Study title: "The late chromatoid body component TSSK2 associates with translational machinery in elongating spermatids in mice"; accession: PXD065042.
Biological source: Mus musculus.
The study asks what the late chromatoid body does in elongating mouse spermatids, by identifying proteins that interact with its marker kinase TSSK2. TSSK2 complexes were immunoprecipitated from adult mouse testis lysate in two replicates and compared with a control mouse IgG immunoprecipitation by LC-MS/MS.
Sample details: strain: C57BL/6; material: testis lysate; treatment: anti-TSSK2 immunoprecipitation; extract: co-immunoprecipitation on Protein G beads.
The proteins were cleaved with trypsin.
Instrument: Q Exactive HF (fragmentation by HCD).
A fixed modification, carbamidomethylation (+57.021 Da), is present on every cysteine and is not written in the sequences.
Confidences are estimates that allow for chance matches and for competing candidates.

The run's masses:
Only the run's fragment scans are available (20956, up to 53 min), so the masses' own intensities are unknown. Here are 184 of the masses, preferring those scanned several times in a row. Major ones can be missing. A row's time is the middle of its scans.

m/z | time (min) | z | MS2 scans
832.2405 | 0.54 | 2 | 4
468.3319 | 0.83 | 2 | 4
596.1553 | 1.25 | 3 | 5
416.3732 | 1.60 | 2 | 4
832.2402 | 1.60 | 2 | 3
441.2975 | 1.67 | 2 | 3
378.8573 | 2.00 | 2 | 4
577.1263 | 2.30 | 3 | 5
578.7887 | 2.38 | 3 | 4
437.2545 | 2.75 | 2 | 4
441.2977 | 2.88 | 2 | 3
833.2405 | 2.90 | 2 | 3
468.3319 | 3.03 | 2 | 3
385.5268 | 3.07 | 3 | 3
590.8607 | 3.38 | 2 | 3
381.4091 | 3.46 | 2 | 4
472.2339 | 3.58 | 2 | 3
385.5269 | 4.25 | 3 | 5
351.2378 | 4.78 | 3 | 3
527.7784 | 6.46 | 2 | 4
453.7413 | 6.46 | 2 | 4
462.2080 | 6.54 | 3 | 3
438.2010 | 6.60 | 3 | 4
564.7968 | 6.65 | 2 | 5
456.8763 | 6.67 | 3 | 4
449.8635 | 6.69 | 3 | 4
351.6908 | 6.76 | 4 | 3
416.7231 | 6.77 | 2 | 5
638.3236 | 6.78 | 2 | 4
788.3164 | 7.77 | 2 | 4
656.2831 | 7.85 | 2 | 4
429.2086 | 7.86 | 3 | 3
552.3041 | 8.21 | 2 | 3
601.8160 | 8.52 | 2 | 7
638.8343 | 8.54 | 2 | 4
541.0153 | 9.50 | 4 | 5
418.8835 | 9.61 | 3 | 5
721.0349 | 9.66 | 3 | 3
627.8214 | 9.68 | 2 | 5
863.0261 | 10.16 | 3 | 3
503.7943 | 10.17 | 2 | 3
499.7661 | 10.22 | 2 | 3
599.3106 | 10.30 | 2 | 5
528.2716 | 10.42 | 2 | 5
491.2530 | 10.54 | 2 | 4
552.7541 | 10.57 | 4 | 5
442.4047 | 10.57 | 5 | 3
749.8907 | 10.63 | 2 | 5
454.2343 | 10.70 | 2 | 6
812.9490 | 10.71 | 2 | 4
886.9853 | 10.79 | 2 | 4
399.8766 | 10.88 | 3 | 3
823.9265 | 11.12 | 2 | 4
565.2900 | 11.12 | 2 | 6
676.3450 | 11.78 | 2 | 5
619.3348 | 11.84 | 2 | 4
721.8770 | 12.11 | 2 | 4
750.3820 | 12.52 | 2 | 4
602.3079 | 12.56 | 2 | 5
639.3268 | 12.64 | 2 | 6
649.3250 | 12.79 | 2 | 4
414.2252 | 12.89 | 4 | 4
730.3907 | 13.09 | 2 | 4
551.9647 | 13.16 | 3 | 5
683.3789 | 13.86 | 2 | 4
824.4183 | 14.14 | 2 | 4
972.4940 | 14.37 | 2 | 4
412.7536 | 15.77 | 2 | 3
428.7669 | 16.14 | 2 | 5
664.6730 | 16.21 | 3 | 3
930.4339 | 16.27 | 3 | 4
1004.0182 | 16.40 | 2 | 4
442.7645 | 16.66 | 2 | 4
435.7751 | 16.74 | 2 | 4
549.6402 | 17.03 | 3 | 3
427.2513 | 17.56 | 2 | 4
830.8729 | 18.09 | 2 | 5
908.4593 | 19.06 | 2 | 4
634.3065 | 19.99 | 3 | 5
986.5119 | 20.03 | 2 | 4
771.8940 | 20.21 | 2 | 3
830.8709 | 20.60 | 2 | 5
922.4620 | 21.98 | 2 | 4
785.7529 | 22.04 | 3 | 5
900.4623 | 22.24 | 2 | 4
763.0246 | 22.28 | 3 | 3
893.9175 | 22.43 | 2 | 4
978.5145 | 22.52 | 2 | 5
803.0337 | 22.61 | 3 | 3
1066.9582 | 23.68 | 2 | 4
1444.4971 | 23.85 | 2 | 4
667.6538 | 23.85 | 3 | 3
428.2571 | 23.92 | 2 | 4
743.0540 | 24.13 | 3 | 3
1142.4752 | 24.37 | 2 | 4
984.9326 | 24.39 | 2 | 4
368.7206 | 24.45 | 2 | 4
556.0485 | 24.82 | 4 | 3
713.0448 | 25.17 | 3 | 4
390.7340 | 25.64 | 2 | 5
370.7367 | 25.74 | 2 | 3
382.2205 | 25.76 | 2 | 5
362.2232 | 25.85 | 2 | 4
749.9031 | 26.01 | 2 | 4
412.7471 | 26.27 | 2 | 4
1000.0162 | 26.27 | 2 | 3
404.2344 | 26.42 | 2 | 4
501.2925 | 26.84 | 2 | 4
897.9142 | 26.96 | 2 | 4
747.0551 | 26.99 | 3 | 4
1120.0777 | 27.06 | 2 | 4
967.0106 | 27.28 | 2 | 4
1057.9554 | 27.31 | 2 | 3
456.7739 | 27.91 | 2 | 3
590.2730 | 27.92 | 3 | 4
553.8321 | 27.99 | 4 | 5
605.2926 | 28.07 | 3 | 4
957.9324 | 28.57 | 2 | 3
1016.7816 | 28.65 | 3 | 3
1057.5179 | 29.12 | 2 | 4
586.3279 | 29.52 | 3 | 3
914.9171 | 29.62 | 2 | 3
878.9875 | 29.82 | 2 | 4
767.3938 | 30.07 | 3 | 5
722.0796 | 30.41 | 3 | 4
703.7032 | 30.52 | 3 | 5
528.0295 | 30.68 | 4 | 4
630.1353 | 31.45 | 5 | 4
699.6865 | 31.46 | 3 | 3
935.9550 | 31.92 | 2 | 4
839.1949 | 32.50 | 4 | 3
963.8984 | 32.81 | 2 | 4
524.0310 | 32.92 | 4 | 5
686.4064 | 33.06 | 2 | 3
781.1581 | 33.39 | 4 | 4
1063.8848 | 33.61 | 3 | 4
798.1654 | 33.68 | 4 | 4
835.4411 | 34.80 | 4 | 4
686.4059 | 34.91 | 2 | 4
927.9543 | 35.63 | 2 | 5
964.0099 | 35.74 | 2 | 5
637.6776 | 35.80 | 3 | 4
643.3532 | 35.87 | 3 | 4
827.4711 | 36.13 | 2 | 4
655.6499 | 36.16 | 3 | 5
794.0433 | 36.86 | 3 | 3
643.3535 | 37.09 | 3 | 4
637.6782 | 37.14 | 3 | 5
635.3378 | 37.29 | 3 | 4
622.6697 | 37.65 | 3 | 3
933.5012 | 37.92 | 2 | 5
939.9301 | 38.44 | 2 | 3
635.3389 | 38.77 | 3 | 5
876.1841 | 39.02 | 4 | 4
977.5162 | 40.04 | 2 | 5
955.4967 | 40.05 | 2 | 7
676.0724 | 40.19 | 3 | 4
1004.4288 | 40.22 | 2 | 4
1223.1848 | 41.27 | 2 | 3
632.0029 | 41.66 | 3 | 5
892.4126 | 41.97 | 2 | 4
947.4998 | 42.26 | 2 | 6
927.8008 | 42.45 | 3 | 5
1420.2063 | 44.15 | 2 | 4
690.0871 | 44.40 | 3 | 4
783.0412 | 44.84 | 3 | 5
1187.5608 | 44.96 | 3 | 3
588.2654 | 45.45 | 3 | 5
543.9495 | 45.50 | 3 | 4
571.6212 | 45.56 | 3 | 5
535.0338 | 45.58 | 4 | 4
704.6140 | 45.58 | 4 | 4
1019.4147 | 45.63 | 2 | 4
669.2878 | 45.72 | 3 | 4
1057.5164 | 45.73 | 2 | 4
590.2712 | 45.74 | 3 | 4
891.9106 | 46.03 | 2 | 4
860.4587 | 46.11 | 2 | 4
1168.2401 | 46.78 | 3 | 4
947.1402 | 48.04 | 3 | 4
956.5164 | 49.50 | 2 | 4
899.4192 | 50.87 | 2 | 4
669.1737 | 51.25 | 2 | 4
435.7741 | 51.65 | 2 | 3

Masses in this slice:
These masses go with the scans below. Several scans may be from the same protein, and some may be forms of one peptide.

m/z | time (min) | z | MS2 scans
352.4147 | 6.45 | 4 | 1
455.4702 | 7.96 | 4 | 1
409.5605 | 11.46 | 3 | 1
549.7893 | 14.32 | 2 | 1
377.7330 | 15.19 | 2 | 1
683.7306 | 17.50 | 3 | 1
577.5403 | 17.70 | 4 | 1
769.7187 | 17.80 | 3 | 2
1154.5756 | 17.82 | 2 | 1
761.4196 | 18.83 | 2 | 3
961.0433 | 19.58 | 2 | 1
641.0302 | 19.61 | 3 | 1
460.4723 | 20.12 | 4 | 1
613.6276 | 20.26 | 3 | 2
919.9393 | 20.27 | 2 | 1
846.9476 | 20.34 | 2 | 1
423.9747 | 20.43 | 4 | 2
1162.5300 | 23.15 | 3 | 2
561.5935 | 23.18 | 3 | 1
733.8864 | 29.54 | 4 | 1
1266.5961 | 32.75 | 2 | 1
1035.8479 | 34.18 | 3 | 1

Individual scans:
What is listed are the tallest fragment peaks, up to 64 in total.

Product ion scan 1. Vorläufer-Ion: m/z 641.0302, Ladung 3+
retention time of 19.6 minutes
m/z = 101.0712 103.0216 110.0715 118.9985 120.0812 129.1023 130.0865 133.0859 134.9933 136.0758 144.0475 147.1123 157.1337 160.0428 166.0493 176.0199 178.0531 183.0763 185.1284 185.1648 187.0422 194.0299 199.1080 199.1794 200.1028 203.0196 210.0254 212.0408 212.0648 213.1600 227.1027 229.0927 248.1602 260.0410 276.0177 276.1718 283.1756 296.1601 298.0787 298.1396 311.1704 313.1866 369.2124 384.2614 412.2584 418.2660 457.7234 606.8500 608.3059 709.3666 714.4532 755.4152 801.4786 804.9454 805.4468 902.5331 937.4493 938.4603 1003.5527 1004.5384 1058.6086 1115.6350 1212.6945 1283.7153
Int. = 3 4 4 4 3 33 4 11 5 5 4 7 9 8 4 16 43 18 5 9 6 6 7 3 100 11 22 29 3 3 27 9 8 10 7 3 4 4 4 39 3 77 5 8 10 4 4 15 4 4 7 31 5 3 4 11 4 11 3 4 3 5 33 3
Call: AQLVPEAPGGVTSPAKGITK, probability 99%
From: Testis-specific serine kinase substrate (Tsks, O54887)
Assignments:
Q immonium	101.07
y1-H2O	129.10
y1-NH3	130.09
y1	147.11
b2-NH3	183.08
int LV-CO	185.16
int PE-CO	199.11
b2	200.10
int LV	213.16
int PE	227.10
y2	248.16
b3-NH3	296.16
int PEA	298.14
int PGGV	311.17
b3	313.19
a4	384.26
b4	412.26
y4	418.27
y13 2+	606.85
y7	714.45
y16 2+	755.42
y8	801.48
y17 2+	804.95
y17 2+ 13C	805.45
y9	902.53
y11	1058.61
y12	1115.64
y13	1212.69
y14	1283.72

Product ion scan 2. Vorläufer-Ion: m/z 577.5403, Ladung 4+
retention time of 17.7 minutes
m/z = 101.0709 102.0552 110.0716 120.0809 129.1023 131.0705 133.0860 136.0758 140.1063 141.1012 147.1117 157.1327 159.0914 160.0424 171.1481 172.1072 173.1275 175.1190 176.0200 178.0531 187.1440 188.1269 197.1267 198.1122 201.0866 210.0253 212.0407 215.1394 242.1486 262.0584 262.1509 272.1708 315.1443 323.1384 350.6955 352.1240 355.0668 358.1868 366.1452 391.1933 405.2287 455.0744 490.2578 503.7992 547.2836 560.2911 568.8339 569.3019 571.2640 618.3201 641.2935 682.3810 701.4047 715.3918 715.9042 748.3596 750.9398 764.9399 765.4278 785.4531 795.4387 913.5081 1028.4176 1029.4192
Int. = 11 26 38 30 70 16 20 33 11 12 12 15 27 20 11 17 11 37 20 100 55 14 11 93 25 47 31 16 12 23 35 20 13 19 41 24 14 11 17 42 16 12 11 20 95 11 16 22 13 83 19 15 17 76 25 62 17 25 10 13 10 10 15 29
Call: TIWQSKEIHEAGDPPAGVESR, probability 90%
From: Testis-specific serine kinase substrate (Tsks, O54887)
Assignments:
Q immonium	101.07
E immonium	102.06
H immonium	110.07
W immonium	159.09
y1	175.12
a2	187.14
b2-H2O	197.13
b2	215.14
y2	262.15
y7 2+	358.19
y3	391.19
y4	490.26
y5	547.28
y6	618.32
b13 2+	748.36

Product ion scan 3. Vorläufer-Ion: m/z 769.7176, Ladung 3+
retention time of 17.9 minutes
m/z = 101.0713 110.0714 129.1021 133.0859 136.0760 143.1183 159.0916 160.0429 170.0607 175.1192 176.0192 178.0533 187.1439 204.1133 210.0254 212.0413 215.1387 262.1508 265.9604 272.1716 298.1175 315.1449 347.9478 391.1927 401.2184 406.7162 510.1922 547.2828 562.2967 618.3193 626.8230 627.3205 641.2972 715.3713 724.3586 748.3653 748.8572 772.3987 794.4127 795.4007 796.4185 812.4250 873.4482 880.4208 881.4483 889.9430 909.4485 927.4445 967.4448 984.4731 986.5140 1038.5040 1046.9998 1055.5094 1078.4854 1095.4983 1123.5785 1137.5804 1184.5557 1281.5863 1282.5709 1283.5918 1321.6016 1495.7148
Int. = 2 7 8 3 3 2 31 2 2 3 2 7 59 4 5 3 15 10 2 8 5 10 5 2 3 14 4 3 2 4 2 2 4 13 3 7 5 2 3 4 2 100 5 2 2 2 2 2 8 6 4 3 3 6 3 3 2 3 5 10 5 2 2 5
Same neutral mass as scan 2, in a different charge state and at about the same time. Shared peaks include scan 2's b2, b13 2+, y1, y2, y3, y5 and y6.
Call: TIWQSKEIHEAGDPPAGVESR, probability 99%
From: Testis-specific serine kinase substrate (Tsks, O54887)
Assignments:
Q immonium	101.07
H immonium	110.07
W immonium	159.09
y1	175.12
a2	187.14
b2	215.14
y2	262.15
int WQ	315.14
y3	391.19
b3	401.22
y8 2+	406.72
y5	547.28
b9 2+	562.30
y6	618.32
b10 2+	626.82
b10 2+ 13C	627.32
y7	715.37
b13 2+	748.37
y8-H2O	794.41
y8-NH3	795.40
y8	812.43
b7	873.45
y17 2+	889.94
b17 2+	909.45
y9	927.44
y10-NH3	967.44
y10	984.47
y19 2+	1047.00
y11	1055.51
b9	1123.58
y12	1184.56
y13	1321.60
b13	1495.71

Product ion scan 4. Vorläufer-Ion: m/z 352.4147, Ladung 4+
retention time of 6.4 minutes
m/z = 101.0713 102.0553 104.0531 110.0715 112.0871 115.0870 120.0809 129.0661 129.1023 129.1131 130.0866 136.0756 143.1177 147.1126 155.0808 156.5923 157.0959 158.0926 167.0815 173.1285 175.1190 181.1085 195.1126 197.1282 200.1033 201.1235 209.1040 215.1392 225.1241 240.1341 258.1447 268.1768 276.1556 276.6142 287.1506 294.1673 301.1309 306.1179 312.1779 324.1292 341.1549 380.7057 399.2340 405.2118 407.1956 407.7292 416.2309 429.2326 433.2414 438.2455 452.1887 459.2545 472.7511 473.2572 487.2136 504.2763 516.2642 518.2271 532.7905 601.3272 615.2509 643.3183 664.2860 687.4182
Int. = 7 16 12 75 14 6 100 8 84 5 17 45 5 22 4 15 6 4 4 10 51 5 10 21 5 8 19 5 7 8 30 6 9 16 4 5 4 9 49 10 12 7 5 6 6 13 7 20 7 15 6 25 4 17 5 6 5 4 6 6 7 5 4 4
Call: HADQYKEQMEK, probability 99%
From: Myosin-10 (Myh10, Q61879)
Assignments:
Q immonium	101.07
E immonium	102.06
M immonium	104.05
H immonium	110.07
y1-H2O	129.10
y1-NH3	130.09
Y immonium	136.08
y1	147.11
a2	181.11
b2	209.10
y2-H2O	258.14
y2	276.16
b3-H2O	306.12
b3	324.13
y3	407.20
b4	452.19
y4-NH3	518.23
b5	615.25

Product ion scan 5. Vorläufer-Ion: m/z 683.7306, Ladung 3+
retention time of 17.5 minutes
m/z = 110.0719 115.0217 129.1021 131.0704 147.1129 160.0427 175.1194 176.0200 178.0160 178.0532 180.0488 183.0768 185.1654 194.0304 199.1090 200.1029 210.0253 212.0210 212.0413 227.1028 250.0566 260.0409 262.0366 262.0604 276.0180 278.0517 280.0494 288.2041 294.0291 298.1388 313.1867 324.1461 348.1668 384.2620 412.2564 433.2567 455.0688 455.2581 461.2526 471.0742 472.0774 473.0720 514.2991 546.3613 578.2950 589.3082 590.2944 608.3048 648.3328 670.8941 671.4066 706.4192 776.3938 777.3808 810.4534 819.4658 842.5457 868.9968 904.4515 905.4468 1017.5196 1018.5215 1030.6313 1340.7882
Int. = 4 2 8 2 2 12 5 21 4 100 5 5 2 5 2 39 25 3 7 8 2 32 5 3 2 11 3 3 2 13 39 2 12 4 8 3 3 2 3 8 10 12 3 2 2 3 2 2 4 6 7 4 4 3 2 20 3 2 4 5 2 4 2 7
Against scan 1, the neutral mass is about 128.10 Da heavier. The peaks in common include that scan's b2, b3, b4 and y1. Shifted by that mass, divided by the ion's charge: that scan's y4 to 546.36 (y5 here), y7 to 842.55 (y8 here), y9 to 1030.63 (y10 here), y13 to 1340.79 (y14 here), y13 2+ to 670.89 (y14 2+ here).
Call: AQLVPEAPGGVTSPAKGITKK, probability 90%
From: Testis-specific serine kinase substrate (Tsks, O54887)
Assignments:
y1-H2O	129.10
y1	147.11
b2-NH3	183.08
b2	200.10
int PEA	298.14
b3	313.19
a4	384.26
b4	412.26
y5	546.36
y14 2+	670.89
y15 2+	706.42
y17-H2O 2+	810.45
y17 2+	819.47
y8	842.55
y18 2+	869.00
y10	1030.63
y14	1340.79

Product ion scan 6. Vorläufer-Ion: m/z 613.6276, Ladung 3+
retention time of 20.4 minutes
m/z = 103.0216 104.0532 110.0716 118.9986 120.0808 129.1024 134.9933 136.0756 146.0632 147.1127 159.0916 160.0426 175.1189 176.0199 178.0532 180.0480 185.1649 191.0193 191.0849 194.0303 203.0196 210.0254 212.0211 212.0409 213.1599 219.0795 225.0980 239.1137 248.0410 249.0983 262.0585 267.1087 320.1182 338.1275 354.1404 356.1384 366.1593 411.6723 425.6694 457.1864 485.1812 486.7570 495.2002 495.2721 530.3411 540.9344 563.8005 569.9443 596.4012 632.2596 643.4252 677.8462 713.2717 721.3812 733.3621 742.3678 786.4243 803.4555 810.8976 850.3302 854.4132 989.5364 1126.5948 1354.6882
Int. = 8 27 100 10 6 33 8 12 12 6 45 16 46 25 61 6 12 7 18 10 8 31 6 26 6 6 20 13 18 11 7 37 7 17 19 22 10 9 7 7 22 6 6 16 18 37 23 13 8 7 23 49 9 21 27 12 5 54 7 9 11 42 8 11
Call: MSHEPMHWCLNLKR, probability 99%
From: Testis-specific serine kinase substrate (Tsks, O54887)
Assignments:
M immonium	104.05
H immonium	110.07
W immonium	159.09
y1	175.12
a2	191.08
b2	219.08
int SH	225.10
int HE-CO	239.11
int HE-H2O	249.10
int HE	267.11
b3-H2O	338.13
int SHE	354.14
b3	356.14
int PMH	366.16
b7 2+	425.67
a4	457.19
b4	485.18
y7-NH3 2+	486.76
int HEPM	495.20
y7 2+	495.27
y4	530.34
y12 3+	540.93
y8 2+	563.80
y13 3+	569.94
y5	643.43
y10 2+	677.85
b6	713.27
y11-H2O 2+	733.36
y11 2+	742.37
y6-NH3	786.42
y6	803.46
y12 2+	810.90
b7	850.33
y13 2+	854.41
y7	989.54
y8	1126.59
y10	1354.69

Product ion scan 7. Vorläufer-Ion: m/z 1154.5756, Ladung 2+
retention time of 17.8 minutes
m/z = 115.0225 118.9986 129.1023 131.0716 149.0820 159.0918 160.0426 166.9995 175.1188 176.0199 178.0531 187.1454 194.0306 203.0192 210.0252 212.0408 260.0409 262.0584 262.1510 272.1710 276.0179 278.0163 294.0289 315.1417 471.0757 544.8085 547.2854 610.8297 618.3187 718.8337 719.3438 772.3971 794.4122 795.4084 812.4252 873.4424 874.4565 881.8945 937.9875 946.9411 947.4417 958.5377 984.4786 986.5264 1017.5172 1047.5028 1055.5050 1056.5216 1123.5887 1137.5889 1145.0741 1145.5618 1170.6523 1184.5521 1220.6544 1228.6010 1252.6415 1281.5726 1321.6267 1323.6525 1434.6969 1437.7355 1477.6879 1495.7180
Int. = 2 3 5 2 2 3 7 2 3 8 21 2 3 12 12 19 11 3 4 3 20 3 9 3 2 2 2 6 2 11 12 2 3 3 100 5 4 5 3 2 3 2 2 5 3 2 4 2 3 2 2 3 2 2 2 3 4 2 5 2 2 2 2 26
Call: TIWQSKEIHEAGDPPAGVESR selected as M+1, probability 99%
From: Testis-specific serine kinase substrate (Tsks, O54887)
Assignments:
W immonium	159.09
y1	175.12
a2	187.15
y2	262.15
y5	547.29
y6	618.32
y8-H2O	794.41
y8-NH3	795.41
y8	812.43
b7	873.44
a8	958.54
y10	984.48
b8	986.53
y11	1055.51
b9	1123.59
prec-H2O 2+	1145.07
prec-NH3 2+	1145.56
y12	1184.55
b10	1252.64
y13	1321.63
b11	1323.65
y14	1434.70
b13-H2O	1477.69
b13	1495.72

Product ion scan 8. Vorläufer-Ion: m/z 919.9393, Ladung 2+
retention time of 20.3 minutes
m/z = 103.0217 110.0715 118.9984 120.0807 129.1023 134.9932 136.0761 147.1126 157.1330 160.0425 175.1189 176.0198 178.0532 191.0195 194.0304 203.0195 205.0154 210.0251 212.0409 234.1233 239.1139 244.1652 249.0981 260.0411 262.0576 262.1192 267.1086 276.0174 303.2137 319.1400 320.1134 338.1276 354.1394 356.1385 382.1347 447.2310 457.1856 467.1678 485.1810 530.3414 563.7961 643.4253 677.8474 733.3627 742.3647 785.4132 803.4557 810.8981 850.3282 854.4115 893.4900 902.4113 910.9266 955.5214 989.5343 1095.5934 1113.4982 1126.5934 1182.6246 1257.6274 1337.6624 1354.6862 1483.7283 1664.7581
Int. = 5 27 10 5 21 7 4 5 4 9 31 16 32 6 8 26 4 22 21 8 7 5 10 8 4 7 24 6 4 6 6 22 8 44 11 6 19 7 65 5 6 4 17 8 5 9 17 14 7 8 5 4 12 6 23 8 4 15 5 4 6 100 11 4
The same neutral mass as scan 6, at another charge and at about the same time. Shared peaks include scan 6's y7, y8, y8 2+, y10, y10 2+, y11 2+, y12 2+ and y13 2+.
Call: MSHEPMHWCLNLKR, probability 99%
From: Testis-specific serine kinase substrate (Tsks, O54887)
Assignments:
H immonium	110.07
y1	175.12
int HE-CO	239.11
int HE-H2O	249.10
int HE	267.11
y2	303.21
b3-H2O	338.13
int SHE	354.14
b3	356.14
a4	457.19
b4-H2O	467.17
b4	485.18
y4	530.34
y8 2+	563.80
y5	643.43
y10 2+	677.85
y11-H2O 2+	733.36
y11 2+	742.36
y6	803.46
y12 2+	810.90
b7	850.33
y13 2+	854.41
prec-H2O 2+	910.93
y7	989.53
y8	1126.59
y9	1257.63
y10-NH3	1337.66
y10	1354.69
y11	1483.73
b13	1664.76

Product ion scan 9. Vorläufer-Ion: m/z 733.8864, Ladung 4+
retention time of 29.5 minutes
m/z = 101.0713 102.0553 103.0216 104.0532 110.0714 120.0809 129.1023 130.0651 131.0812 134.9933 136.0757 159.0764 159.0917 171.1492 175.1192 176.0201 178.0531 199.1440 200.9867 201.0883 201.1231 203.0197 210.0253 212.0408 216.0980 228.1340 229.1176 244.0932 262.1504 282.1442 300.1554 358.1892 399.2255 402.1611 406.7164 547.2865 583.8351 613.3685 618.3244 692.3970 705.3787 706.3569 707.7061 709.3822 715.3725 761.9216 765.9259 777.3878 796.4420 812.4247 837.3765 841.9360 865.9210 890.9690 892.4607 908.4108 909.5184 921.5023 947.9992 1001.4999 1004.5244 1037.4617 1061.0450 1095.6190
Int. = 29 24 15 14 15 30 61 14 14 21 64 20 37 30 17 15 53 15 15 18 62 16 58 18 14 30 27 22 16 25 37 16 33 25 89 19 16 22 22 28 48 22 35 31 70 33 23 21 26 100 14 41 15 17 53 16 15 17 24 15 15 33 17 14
Against scan 2, the neutral mass is about 625.38 Da heavier. The peaks in common include scan 2's y1, y2, y5, y6 and y7 2+. Shifted by that mass, divided by the ion's charge: scan 2's b13 2+ to 1061.05 (b19 2+ here).
Call: (+42.01)-ASVVVKTIWQSKEIHEAGDPPAGVESR, probability 90%
From: Testis-specific serine kinase substrate (Tsks, O54887)
Assignments:
Q immonium	101.07
E immonium	102.06
H immonium	110.07
W immonium	159.09
y1	175.12
b2	201.09
int AGV	228.13
int AGD	244.09
y2	262.15
b3-H2O	282.14
b3	300.16
y7 2+	358.19
b4	399.23
y8 2+	406.72
y5	547.29
y6	618.32
b19 3+	707.71
y7	715.37
y8	812.42
b19 2+	1061.05

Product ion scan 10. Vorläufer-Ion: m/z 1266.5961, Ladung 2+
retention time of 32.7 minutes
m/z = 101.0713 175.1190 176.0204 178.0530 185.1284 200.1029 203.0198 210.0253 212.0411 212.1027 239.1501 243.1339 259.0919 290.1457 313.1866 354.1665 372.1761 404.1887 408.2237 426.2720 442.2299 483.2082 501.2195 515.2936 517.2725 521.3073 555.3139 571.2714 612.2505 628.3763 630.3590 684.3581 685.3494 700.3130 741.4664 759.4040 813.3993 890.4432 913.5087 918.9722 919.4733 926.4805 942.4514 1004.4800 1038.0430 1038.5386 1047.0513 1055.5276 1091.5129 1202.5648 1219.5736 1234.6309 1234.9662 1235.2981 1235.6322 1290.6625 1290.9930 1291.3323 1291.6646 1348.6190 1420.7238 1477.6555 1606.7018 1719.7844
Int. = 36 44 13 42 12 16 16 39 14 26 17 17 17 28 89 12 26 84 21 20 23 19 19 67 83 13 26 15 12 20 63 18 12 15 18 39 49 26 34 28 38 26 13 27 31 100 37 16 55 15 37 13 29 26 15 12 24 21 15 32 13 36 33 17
Call: IAQLEEELEEEQSNMELLNDR, probability 99%
From: Myosin-10 (Myh10, Q61879)
Assignments:
Q immonium	101.07
y1	175.12
b2	185.13
int AQ	200.10
int LE	243.13
int EE	259.09
y2	290.15
b3	313.19
int LEE-H2O	354.17
int LEE	372.18
y3	404.19
b4	426.27
int AQLE	442.23
int LEEE	501.22
y4	517.27
b5	555.31
y5	630.36
b6	684.36
y6	759.40
b7	813.40
y7	890.44
b8	926.48
y8	1004.48
b9	1055.53
y9	1091.51
y10	1219.57
y11	1348.62
y12	1477.66
y13	1606.70
y14	1719.78

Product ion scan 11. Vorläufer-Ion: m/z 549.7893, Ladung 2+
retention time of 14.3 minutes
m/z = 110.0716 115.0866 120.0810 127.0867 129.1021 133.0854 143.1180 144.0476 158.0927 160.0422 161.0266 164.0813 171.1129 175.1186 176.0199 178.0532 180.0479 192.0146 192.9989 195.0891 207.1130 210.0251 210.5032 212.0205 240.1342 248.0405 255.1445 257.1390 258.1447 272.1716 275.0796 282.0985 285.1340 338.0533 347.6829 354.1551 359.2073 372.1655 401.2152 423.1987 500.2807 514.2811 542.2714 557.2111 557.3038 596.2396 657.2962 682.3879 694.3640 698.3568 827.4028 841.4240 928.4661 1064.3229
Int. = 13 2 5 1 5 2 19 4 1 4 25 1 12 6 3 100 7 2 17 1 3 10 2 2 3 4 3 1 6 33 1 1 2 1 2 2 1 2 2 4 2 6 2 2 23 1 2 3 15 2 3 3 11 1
Call: AVSFHGVEPR, probability 99%
From: Testis-specific serine kinase substrate (Tsks, O54887)
Assignments:
H immonium	110.07
F immonium	120.08
a2	143.12
y1-NH3	158.09
b2	171.11
y1	175.12
int HG	195.09
b3-H2O	240.13
y2-NH3	255.14
int FH-CO	257.14
b3	258.14
y2	272.17
int FH	285.13
y6 2+	347.68
int SFH-H2O	354.16
int SFH	372.17
y3	401.22
int HGVE	423.20
y4	500.28
b5	542.27
y5	557.30
y6	694.36
b7	698.36
b8	827.40
y7	841.42
y8	928.47

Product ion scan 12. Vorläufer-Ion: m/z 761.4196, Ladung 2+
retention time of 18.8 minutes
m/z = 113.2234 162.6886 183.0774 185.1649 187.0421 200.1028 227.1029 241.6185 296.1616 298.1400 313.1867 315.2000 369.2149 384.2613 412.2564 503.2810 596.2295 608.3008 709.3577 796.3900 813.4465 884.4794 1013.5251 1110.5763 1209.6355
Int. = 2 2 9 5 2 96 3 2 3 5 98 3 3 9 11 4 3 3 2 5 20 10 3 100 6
Relative to scan 1, this peptide measures about 399.24 Da lighter. Shared peaks include that scan's b2, b3 and b4. Shifted by that mass: scan 1's y7 to 315.20 (y3 here), y9 to 503.28 (y5 here), y13 to 813.45 (y9 here), y14 to 884.48 (y10 here).
Call: AQLVPEAPGGVTSPAK, probability 99%
From: Testis-specific serine kinase substrate (Tsks, O54887)
Assignments:
b2-NH3	183.08
b2	200.10
int PE	227.10
b3-NH3	296.16
int PEA	298.14
b3	313.19
y3	315.20
a4	384.26
b4	412.26
y5	503.28
y9	813.45
y10	884.48
y11	1013.53
y12	1110.58
y13	1209.64

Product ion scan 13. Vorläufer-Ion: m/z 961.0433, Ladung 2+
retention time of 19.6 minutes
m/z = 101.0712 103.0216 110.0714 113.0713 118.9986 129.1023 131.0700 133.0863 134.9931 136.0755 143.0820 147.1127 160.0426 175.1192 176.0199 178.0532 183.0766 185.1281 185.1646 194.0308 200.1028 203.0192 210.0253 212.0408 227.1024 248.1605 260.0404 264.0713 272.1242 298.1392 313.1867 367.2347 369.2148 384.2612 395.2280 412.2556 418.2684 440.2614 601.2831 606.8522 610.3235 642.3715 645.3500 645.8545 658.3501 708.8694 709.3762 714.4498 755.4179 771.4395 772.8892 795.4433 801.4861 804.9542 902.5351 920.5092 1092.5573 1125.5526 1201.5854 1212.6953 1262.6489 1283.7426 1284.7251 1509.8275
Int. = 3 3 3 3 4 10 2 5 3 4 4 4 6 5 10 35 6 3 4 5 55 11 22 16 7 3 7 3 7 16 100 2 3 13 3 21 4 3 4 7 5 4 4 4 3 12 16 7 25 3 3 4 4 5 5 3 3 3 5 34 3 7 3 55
The same neutral mass as scan 1, at another charge and at about the same time. The peaks in common include that scan's y7, y8, y9, y13, y13 2+, y14, y16 2+ and y17 2+.
Call: AQLVPEAPGGVTSPAKGITK, probability 99%
From: Testis-specific serine kinase substrate (Tsks, O54887)
Assignments:
Q immonium	101.07
y1-H2O	129.10
y1	147.11
b2-NH3	183.08
b2	200.10
int PE	227.10
y2	248.16
int PEA	298.14
b3	313.19
a4	384.26
b4-NH3	395.23
b4	412.26
y4	418.27
y13 2+	606.85
y14 2+	642.37
y7	714.45
y16 2+	755.42
y8	801.49
y17 2+	804.95
y9	902.54
y13	1212.70
y14	1283.74
y16	1509.83

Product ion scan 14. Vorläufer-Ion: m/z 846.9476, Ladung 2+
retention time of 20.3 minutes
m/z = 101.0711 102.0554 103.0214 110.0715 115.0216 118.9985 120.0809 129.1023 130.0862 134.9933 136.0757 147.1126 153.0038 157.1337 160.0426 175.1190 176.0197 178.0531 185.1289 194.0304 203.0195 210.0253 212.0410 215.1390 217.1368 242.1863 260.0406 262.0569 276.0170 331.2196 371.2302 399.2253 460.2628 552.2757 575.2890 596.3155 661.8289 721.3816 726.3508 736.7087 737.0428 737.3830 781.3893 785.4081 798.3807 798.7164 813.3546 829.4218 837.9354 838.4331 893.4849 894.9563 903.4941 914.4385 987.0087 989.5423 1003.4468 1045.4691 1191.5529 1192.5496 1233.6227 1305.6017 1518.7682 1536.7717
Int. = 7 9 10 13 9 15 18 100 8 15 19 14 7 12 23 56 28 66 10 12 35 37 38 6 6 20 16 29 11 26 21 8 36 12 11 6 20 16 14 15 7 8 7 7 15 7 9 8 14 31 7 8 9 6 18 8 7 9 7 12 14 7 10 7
Call: LKEIFMQVEDERR, probability 90%
From: Myosin-10 (Myh10, Q61879)
Assignments:
Q immonium	101.07
E immonium	102.06
F immonium	120.08
y1	175.12
b2	242.19
y2	331.22
b3	371.23
y3	460.26
y4	575.29
y10 2+	661.83
y11 2+	726.35
y12-H2O 2+	781.39
prec-H2O 2+	837.94
prec-NH3 2+	838.43
y7-NH3	914.44
b8	989.54
y8-NH3	1045.47
y9-H2O	1191.55
y9-NH3	1192.55
b10	1233.62
b12	1518.77

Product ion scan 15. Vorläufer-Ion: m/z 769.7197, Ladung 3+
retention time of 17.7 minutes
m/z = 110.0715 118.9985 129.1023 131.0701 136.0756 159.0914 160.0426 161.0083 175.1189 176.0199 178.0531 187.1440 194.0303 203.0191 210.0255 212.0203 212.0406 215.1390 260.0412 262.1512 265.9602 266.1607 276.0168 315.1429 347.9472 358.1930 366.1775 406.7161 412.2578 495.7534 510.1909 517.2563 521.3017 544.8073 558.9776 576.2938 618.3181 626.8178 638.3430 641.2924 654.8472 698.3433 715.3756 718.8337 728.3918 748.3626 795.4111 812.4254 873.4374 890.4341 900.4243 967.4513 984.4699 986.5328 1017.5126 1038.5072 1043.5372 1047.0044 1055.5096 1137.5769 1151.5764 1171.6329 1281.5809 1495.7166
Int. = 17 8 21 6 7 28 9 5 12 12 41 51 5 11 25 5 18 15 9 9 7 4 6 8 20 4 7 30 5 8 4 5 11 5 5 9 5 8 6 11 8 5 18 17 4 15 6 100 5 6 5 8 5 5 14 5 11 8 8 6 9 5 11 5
The same neutral mass as scan 2, in a different charge state and at about the same time. Recurring here: scan 2's b2, b13 2+, y1, y2, y6 and y7 2+.
Call: TIWQSKEIHEAGDPPAGVESR, probability 99%
From: Testis-specific serine kinase substrate (Tsks, O54887)
Assignments:
H immonium	110.07
W immonium	159.09
y1	175.12
a2	187.14
b2	215.14
y2	262.15
int WQ	315.14
y7 2+	358.19
y8 2+	406.72
y6	618.32
b10 2+	626.82
y7-NH3	698.34
y7	715.38
b13 2+	748.36
y8	812.43
b7	873.44
y10-NH3	967.45
y10	984.47
b8	986.53
y19 2+	1047.00
y11	1055.51
b13	1495.72

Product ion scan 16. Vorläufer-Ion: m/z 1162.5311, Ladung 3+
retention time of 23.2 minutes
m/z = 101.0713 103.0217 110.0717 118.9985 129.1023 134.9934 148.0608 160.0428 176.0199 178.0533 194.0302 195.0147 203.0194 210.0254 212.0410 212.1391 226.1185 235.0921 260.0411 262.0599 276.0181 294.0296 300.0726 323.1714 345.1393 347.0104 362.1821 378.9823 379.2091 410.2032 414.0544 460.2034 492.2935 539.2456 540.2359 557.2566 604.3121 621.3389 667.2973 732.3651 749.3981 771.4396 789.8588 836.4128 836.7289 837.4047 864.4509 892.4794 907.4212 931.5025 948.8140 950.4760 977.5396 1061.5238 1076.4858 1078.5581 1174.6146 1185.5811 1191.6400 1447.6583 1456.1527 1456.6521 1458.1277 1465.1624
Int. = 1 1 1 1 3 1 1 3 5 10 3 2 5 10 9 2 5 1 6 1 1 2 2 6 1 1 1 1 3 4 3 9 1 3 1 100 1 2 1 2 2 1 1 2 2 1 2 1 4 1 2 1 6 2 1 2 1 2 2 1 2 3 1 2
Call: QLHIEGASLELSDDDTESKTSDVNDTQPPQSE, probability 90%
From: Myosin-10 (Myh10, Q61879)
Assignments:
a1	101.07
H immonium	110.07
y1	148.06
int QP	226.12
y2	235.09
int QPP	323.17
y3-H2O	345.14
b3-NH3	362.18
b3	379.21
b8-NH3 2+	410.20
y4	460.20
b4	492.29
y5-H2O	539.25
y5-NH3	540.24
y5	557.26
b5-NH3	604.31
b5	621.34
y6-H2O	667.30
b7-NH3	732.37
b7	749.40
b9-H2O	931.50
b10-NH3	1061.52
b10	1078.56
b11-NH3	1174.61
b11	1191.64
b27-H2O 2+	1456.15
b27-NH3 2+	1456.65
b27 2+	1465.16

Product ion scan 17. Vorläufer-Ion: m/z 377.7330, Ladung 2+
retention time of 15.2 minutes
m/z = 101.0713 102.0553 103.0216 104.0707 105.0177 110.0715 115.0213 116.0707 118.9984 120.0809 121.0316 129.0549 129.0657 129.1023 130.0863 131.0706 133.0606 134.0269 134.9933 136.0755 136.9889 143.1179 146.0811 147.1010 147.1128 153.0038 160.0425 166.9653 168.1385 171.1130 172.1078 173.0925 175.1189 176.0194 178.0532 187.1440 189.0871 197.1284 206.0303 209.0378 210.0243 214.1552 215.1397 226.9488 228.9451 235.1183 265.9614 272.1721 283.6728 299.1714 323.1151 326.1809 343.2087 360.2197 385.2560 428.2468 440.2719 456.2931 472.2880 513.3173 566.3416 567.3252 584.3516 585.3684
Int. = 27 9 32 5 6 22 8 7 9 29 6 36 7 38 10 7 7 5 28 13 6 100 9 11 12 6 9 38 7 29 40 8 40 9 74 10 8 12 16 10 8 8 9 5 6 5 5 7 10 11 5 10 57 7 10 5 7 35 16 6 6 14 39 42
Call: GLQIPAR, probability 90%
From: Intraflagellar transport protein 122 homolog (Ift122, Q6NWV3)
Assignments:
Q immonium	101.07
a2	143.12
b2	171.11
y1	175.12
b3	299.17
y3-NH3	326.18
y3	343.21
y4	456.29
y5-NH3	567.33
y5	584.35

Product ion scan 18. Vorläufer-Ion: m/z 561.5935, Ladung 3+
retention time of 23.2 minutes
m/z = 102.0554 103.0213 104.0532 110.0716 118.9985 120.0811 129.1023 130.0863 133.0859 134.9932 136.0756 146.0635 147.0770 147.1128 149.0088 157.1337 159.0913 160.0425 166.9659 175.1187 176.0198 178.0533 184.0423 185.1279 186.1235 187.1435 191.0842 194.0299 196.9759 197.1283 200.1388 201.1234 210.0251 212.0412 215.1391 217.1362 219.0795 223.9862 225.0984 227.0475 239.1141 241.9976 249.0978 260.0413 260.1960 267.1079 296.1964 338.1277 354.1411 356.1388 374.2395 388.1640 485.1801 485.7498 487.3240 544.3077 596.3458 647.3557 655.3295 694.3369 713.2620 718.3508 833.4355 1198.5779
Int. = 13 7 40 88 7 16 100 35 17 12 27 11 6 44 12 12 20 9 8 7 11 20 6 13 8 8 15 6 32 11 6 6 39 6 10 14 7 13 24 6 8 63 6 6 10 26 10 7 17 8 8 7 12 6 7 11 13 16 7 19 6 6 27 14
Compared with scan 6, this peptide measures about 156.10 Da lighter. Shared peaks include scan 6's b2, b3 and b4. Shifted by that mass, divided by the ion's charge: that scan's y4 to 374.24 (y3 here), y5 to 487.32 (y4 here), y6 to 647.36 (y5 here), y7 to 833.44 (y6 here), y8 2+ to 485.75 (y7 2+ here).
Call: MSHEPMHWCLNLK, probability 99%
From: Testis-specific serine kinase substrate (Tsks, O54887)
Assignments:
E immonium	102.06
M immonium	104.05
H immonium	110.07
y1-H2O	129.10
y1-NH3	130.09
y1	147.11
W immonium	159.09
a2	191.08
b2	219.08
y2	260.20
b3-H2O	338.13
int SHE	354.14
b3	356.14
y3	374.24
int CLN	388.16
b4	485.18
y7 2+	485.75
y4	487.32
y5	647.36
y6	833.44
y9	1198.58

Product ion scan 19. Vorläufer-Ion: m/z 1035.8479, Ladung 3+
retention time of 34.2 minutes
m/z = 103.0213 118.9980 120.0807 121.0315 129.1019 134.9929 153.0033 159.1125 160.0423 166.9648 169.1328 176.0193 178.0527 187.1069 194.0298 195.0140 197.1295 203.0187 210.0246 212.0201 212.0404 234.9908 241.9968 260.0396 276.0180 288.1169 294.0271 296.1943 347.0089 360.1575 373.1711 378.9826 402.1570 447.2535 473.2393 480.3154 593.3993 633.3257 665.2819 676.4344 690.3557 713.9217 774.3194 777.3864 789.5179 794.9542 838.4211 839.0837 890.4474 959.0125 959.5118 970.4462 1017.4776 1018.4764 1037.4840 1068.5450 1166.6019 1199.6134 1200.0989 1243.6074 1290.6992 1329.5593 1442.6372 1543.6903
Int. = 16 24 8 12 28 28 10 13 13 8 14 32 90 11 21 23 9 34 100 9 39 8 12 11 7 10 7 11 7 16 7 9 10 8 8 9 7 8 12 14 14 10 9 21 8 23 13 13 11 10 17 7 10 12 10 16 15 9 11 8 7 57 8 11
Call: SVGETANDPVPVVLALTLPSESHSNEETGR, probability 60%; alternatively anything else, probability 40%
From: Golgi associated RAB2 interactor family member 4 (Garin4, B7XG49), if the peptide is right
Assignments:
a2	159.11
b2	187.11
b4	373.17
y12 2+	665.28
b8	774.32
b10	970.45
y20 2+	1068.55
y22 2+	1166.60
y12	1329.56
y13	1442.64
y14	1543.69

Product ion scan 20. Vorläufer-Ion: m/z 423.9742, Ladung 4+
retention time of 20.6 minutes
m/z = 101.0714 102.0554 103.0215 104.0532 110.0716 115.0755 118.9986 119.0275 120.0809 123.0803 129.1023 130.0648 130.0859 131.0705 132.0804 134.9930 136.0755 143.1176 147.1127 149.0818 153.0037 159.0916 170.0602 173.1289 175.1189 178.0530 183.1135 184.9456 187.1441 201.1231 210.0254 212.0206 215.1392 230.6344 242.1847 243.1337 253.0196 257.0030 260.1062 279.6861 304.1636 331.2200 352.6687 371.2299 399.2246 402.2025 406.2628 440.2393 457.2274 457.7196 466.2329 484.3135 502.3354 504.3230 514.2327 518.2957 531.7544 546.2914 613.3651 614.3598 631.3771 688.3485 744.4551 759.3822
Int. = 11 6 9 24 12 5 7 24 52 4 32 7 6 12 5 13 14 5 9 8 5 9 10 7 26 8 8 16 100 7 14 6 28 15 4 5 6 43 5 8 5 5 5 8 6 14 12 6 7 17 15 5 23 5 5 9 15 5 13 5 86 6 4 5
Same neutral mass as scan 14, at another charge and at about the same time. Shared peaks include that scan's b2, b3, y1 and y2.
Call: LKEIFMQVEDERR, probability 99%
From: Myosin-10 (Myh10, Q61879)
Assignments:
Q immonium	101.07
E immonium	102.06
M immonium	104.05
F immonium	120.08
y1	175.12
y3 2+	230.63
b2	242.18
y2	331.22
y5 2+	352.67
b3	371.23
y6 2+	402.20
y7-H2O 2+	457.23
y7-NH3 2+	457.72
y7 2+	466.23
b4	484.31
int KEIF	518.30
y8 2+	531.75
b5-H2O	613.37
b5-NH3	614.36
b5	631.38

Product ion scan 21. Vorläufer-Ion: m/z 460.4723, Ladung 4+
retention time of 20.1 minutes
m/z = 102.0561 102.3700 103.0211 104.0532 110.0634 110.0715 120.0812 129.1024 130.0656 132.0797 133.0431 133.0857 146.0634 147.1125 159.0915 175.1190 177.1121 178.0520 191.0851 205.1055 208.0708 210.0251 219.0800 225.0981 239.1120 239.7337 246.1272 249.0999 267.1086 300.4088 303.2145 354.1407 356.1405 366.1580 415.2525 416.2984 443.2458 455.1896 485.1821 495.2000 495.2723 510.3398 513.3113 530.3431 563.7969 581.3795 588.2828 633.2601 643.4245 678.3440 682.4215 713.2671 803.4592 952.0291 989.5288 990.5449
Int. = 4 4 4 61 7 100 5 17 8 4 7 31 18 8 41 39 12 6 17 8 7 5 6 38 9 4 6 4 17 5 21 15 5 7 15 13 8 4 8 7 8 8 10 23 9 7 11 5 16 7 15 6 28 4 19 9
The same neutral mass as scan 6, in a different charge state and at about the same time. Shared peaks include scan 6's b6, y1, y4, y5, y6, y7, y7 2+ and y8 2+.
Call: MSHEPMHWCLNLKR, probability 99%
From: Testis-specific serine kinase substrate (Tsks, O54887)
Assignments:
E immonium	102.06
M immonium	104.05
H immonium	110.07
C(cam) immonium	133.04
W immonium	159.09
y1	175.12
a2	191.09
b2	219.08
int SH	225.10
int HE-CO	239.11
int HE-H2O	249.10
int HE	267.11
y2	303.21
int SHE	354.14
b3	356.14
int PMH	366.16
y3	416.30
int MHW	455.19
b4	485.18
int HEPM	495.20
y7 2+	495.27
y4-NH3	513.31
y4	530.34
y8 2+	563.80
y5	643.42
b6	713.27
y6	803.46
y7	989.53

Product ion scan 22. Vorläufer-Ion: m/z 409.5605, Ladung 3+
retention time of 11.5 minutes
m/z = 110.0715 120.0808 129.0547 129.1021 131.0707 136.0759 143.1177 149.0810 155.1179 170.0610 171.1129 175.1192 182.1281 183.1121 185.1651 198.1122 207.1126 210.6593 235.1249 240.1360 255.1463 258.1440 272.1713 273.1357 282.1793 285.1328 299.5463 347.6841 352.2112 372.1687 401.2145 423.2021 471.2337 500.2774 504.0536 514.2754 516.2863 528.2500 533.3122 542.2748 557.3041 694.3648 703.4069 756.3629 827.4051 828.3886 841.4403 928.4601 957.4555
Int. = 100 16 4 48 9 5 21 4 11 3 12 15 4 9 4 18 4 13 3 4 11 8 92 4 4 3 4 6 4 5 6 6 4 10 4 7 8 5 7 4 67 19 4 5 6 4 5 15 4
Relative to scan 11, the neutral mass is about 128.10 Da heavier. Shared peaks include scan 11's y2, y3, y4, y5, y6, y6 2+, y7 and y8.
Call: KAVSFHGVEPR, probability 99%
From: Testis-specific serine kinase substrate (Tsks, O54887)
Assignments:
H immonium	110.07
F immonium	120.08
int AV-CO	143.12
int AV	171.11
y1	175.12
b2-H2O	182.13
b2-NH3	183.11
int AVS-H2O	240.14
y2-NH3	255.15
int AVS	258.14
y2	272.17
b3-NH3	282.18
int FH	285.13
y6 2+	347.68
int SFH	372.17
y3	401.21
int HGVE	423.20
int VSFH	471.23
y4	500.28
y9 2+	514.28
b5-NH3	516.29
b5	533.31
y5	557.30
y6	694.36
y7	841.44
y8	928.46

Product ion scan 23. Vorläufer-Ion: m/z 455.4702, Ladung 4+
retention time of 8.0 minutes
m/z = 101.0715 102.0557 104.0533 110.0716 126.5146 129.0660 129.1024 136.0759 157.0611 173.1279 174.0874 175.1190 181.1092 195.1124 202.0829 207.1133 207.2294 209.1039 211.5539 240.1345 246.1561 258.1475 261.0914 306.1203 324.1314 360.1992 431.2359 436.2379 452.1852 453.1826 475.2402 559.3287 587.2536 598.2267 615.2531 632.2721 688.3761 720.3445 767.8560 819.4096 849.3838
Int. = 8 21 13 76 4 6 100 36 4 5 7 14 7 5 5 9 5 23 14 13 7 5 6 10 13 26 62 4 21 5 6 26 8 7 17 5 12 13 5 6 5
Compared with scan 4, the neutral mass is about 412.22 Da heavier. Recurring here: that scan's b2, b3, b4 and b5. Shifted by that mass: that scan's y1 to 559.33 (y5 here), y2 to 688.38 (y6 here), y3 to 819.41 (y7 here).
Call: HADQYKEQMEKANAR, probability 99%
From: Myosin-10 (Myh10, Q61879)
Assignments:
Q immonium	101.07
E immonium	102.06
M immonium	104.05
H immonium	110.07
Y immonium	136.08
y1	175.12
a2	181.11
b2	209.10
int KE-H2O	240.13
y2	246.16
int KE	258.15
int ME	261.09
b3-H2O	306.12
b3	324.13
y3	360.20
y4	431.24
b4	452.19
y5	559.33
a5	587.25
b5-NH3	598.23
b5	615.25
y6	688.38
y7	819.41

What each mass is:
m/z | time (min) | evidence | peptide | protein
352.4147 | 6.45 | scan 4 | HADQYKEQMEK | Myh10
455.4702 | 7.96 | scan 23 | HADQYKEQMEKANAR | Myh10
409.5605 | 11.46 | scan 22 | KAVSFHGVEPR | Tsks
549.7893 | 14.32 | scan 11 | AVSFHGVEPR | Tsks
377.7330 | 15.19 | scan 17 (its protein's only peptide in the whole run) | GLQIPAR | Ift122 (rests on one peptide)
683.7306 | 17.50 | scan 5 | AQLVPEAPGGVTSPAKGITKK | Tsks
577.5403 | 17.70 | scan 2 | TIWQSKEIHEAGDPPAGVESR | Tsks
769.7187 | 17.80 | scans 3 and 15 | TIWQSKEIHEAGDPPAGVESR | Tsks
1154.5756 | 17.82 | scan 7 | TIWQSKEIHEAGDPPAGVESR selected as M+1 | Tsks
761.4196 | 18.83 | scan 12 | AQLVPEAPGGVTSPAK | Tsks
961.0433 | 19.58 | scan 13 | AQLVPEAPGGVTSPAKGITK | Tsks
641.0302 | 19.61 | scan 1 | AQLVPEAPGGVTSPAKGITK | Tsks
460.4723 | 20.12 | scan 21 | MSHEPMHWCLNLKR | Tsks
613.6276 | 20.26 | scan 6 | MSHEPMHWCLNLKR | Tsks
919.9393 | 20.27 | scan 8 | MSHEPMHWCLNLKR | Tsks
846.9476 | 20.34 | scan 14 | LKEIFMQVEDERR | Myh10
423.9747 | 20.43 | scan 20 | LKEIFMQVEDERR | Myh10
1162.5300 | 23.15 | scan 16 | QLHIEGASLELSDDDTESKTSDVNDTQPPQSE | Myh10
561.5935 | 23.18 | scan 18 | MSHEPMHWCLNLK | Tsks
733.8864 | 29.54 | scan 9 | (+42.01)-ASVVVKTIWQSKEIHEAGDPPAGVESR | Tsks
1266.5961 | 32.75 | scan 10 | IAQLEEELEEEQSNMELLNDR | Myh10
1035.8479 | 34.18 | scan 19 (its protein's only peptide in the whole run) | SVGETANDPVPVVLALTLPSESHSNEETGR (uncertain) | Garin4, if the peptide is right (rests on one peptide)

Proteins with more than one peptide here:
- Scans 1, 2, 3, 5, 6, 7, 8, 9, 11, 12, 13, 15, 18, 21 and 22: 9 peptides of Testis-specific serine kinase substrate (Tsks, O54887). These scans cover residues 2-49 and 51-75 of its 585 residues.
- Scans 4, 10, 14, 16, 20 and 23: 5 peptides of Myosin-10 (Myh10, Q61879). These scans cover residues 1738-1758, 1851-1878 and 1945-1976 of its 1976 residues.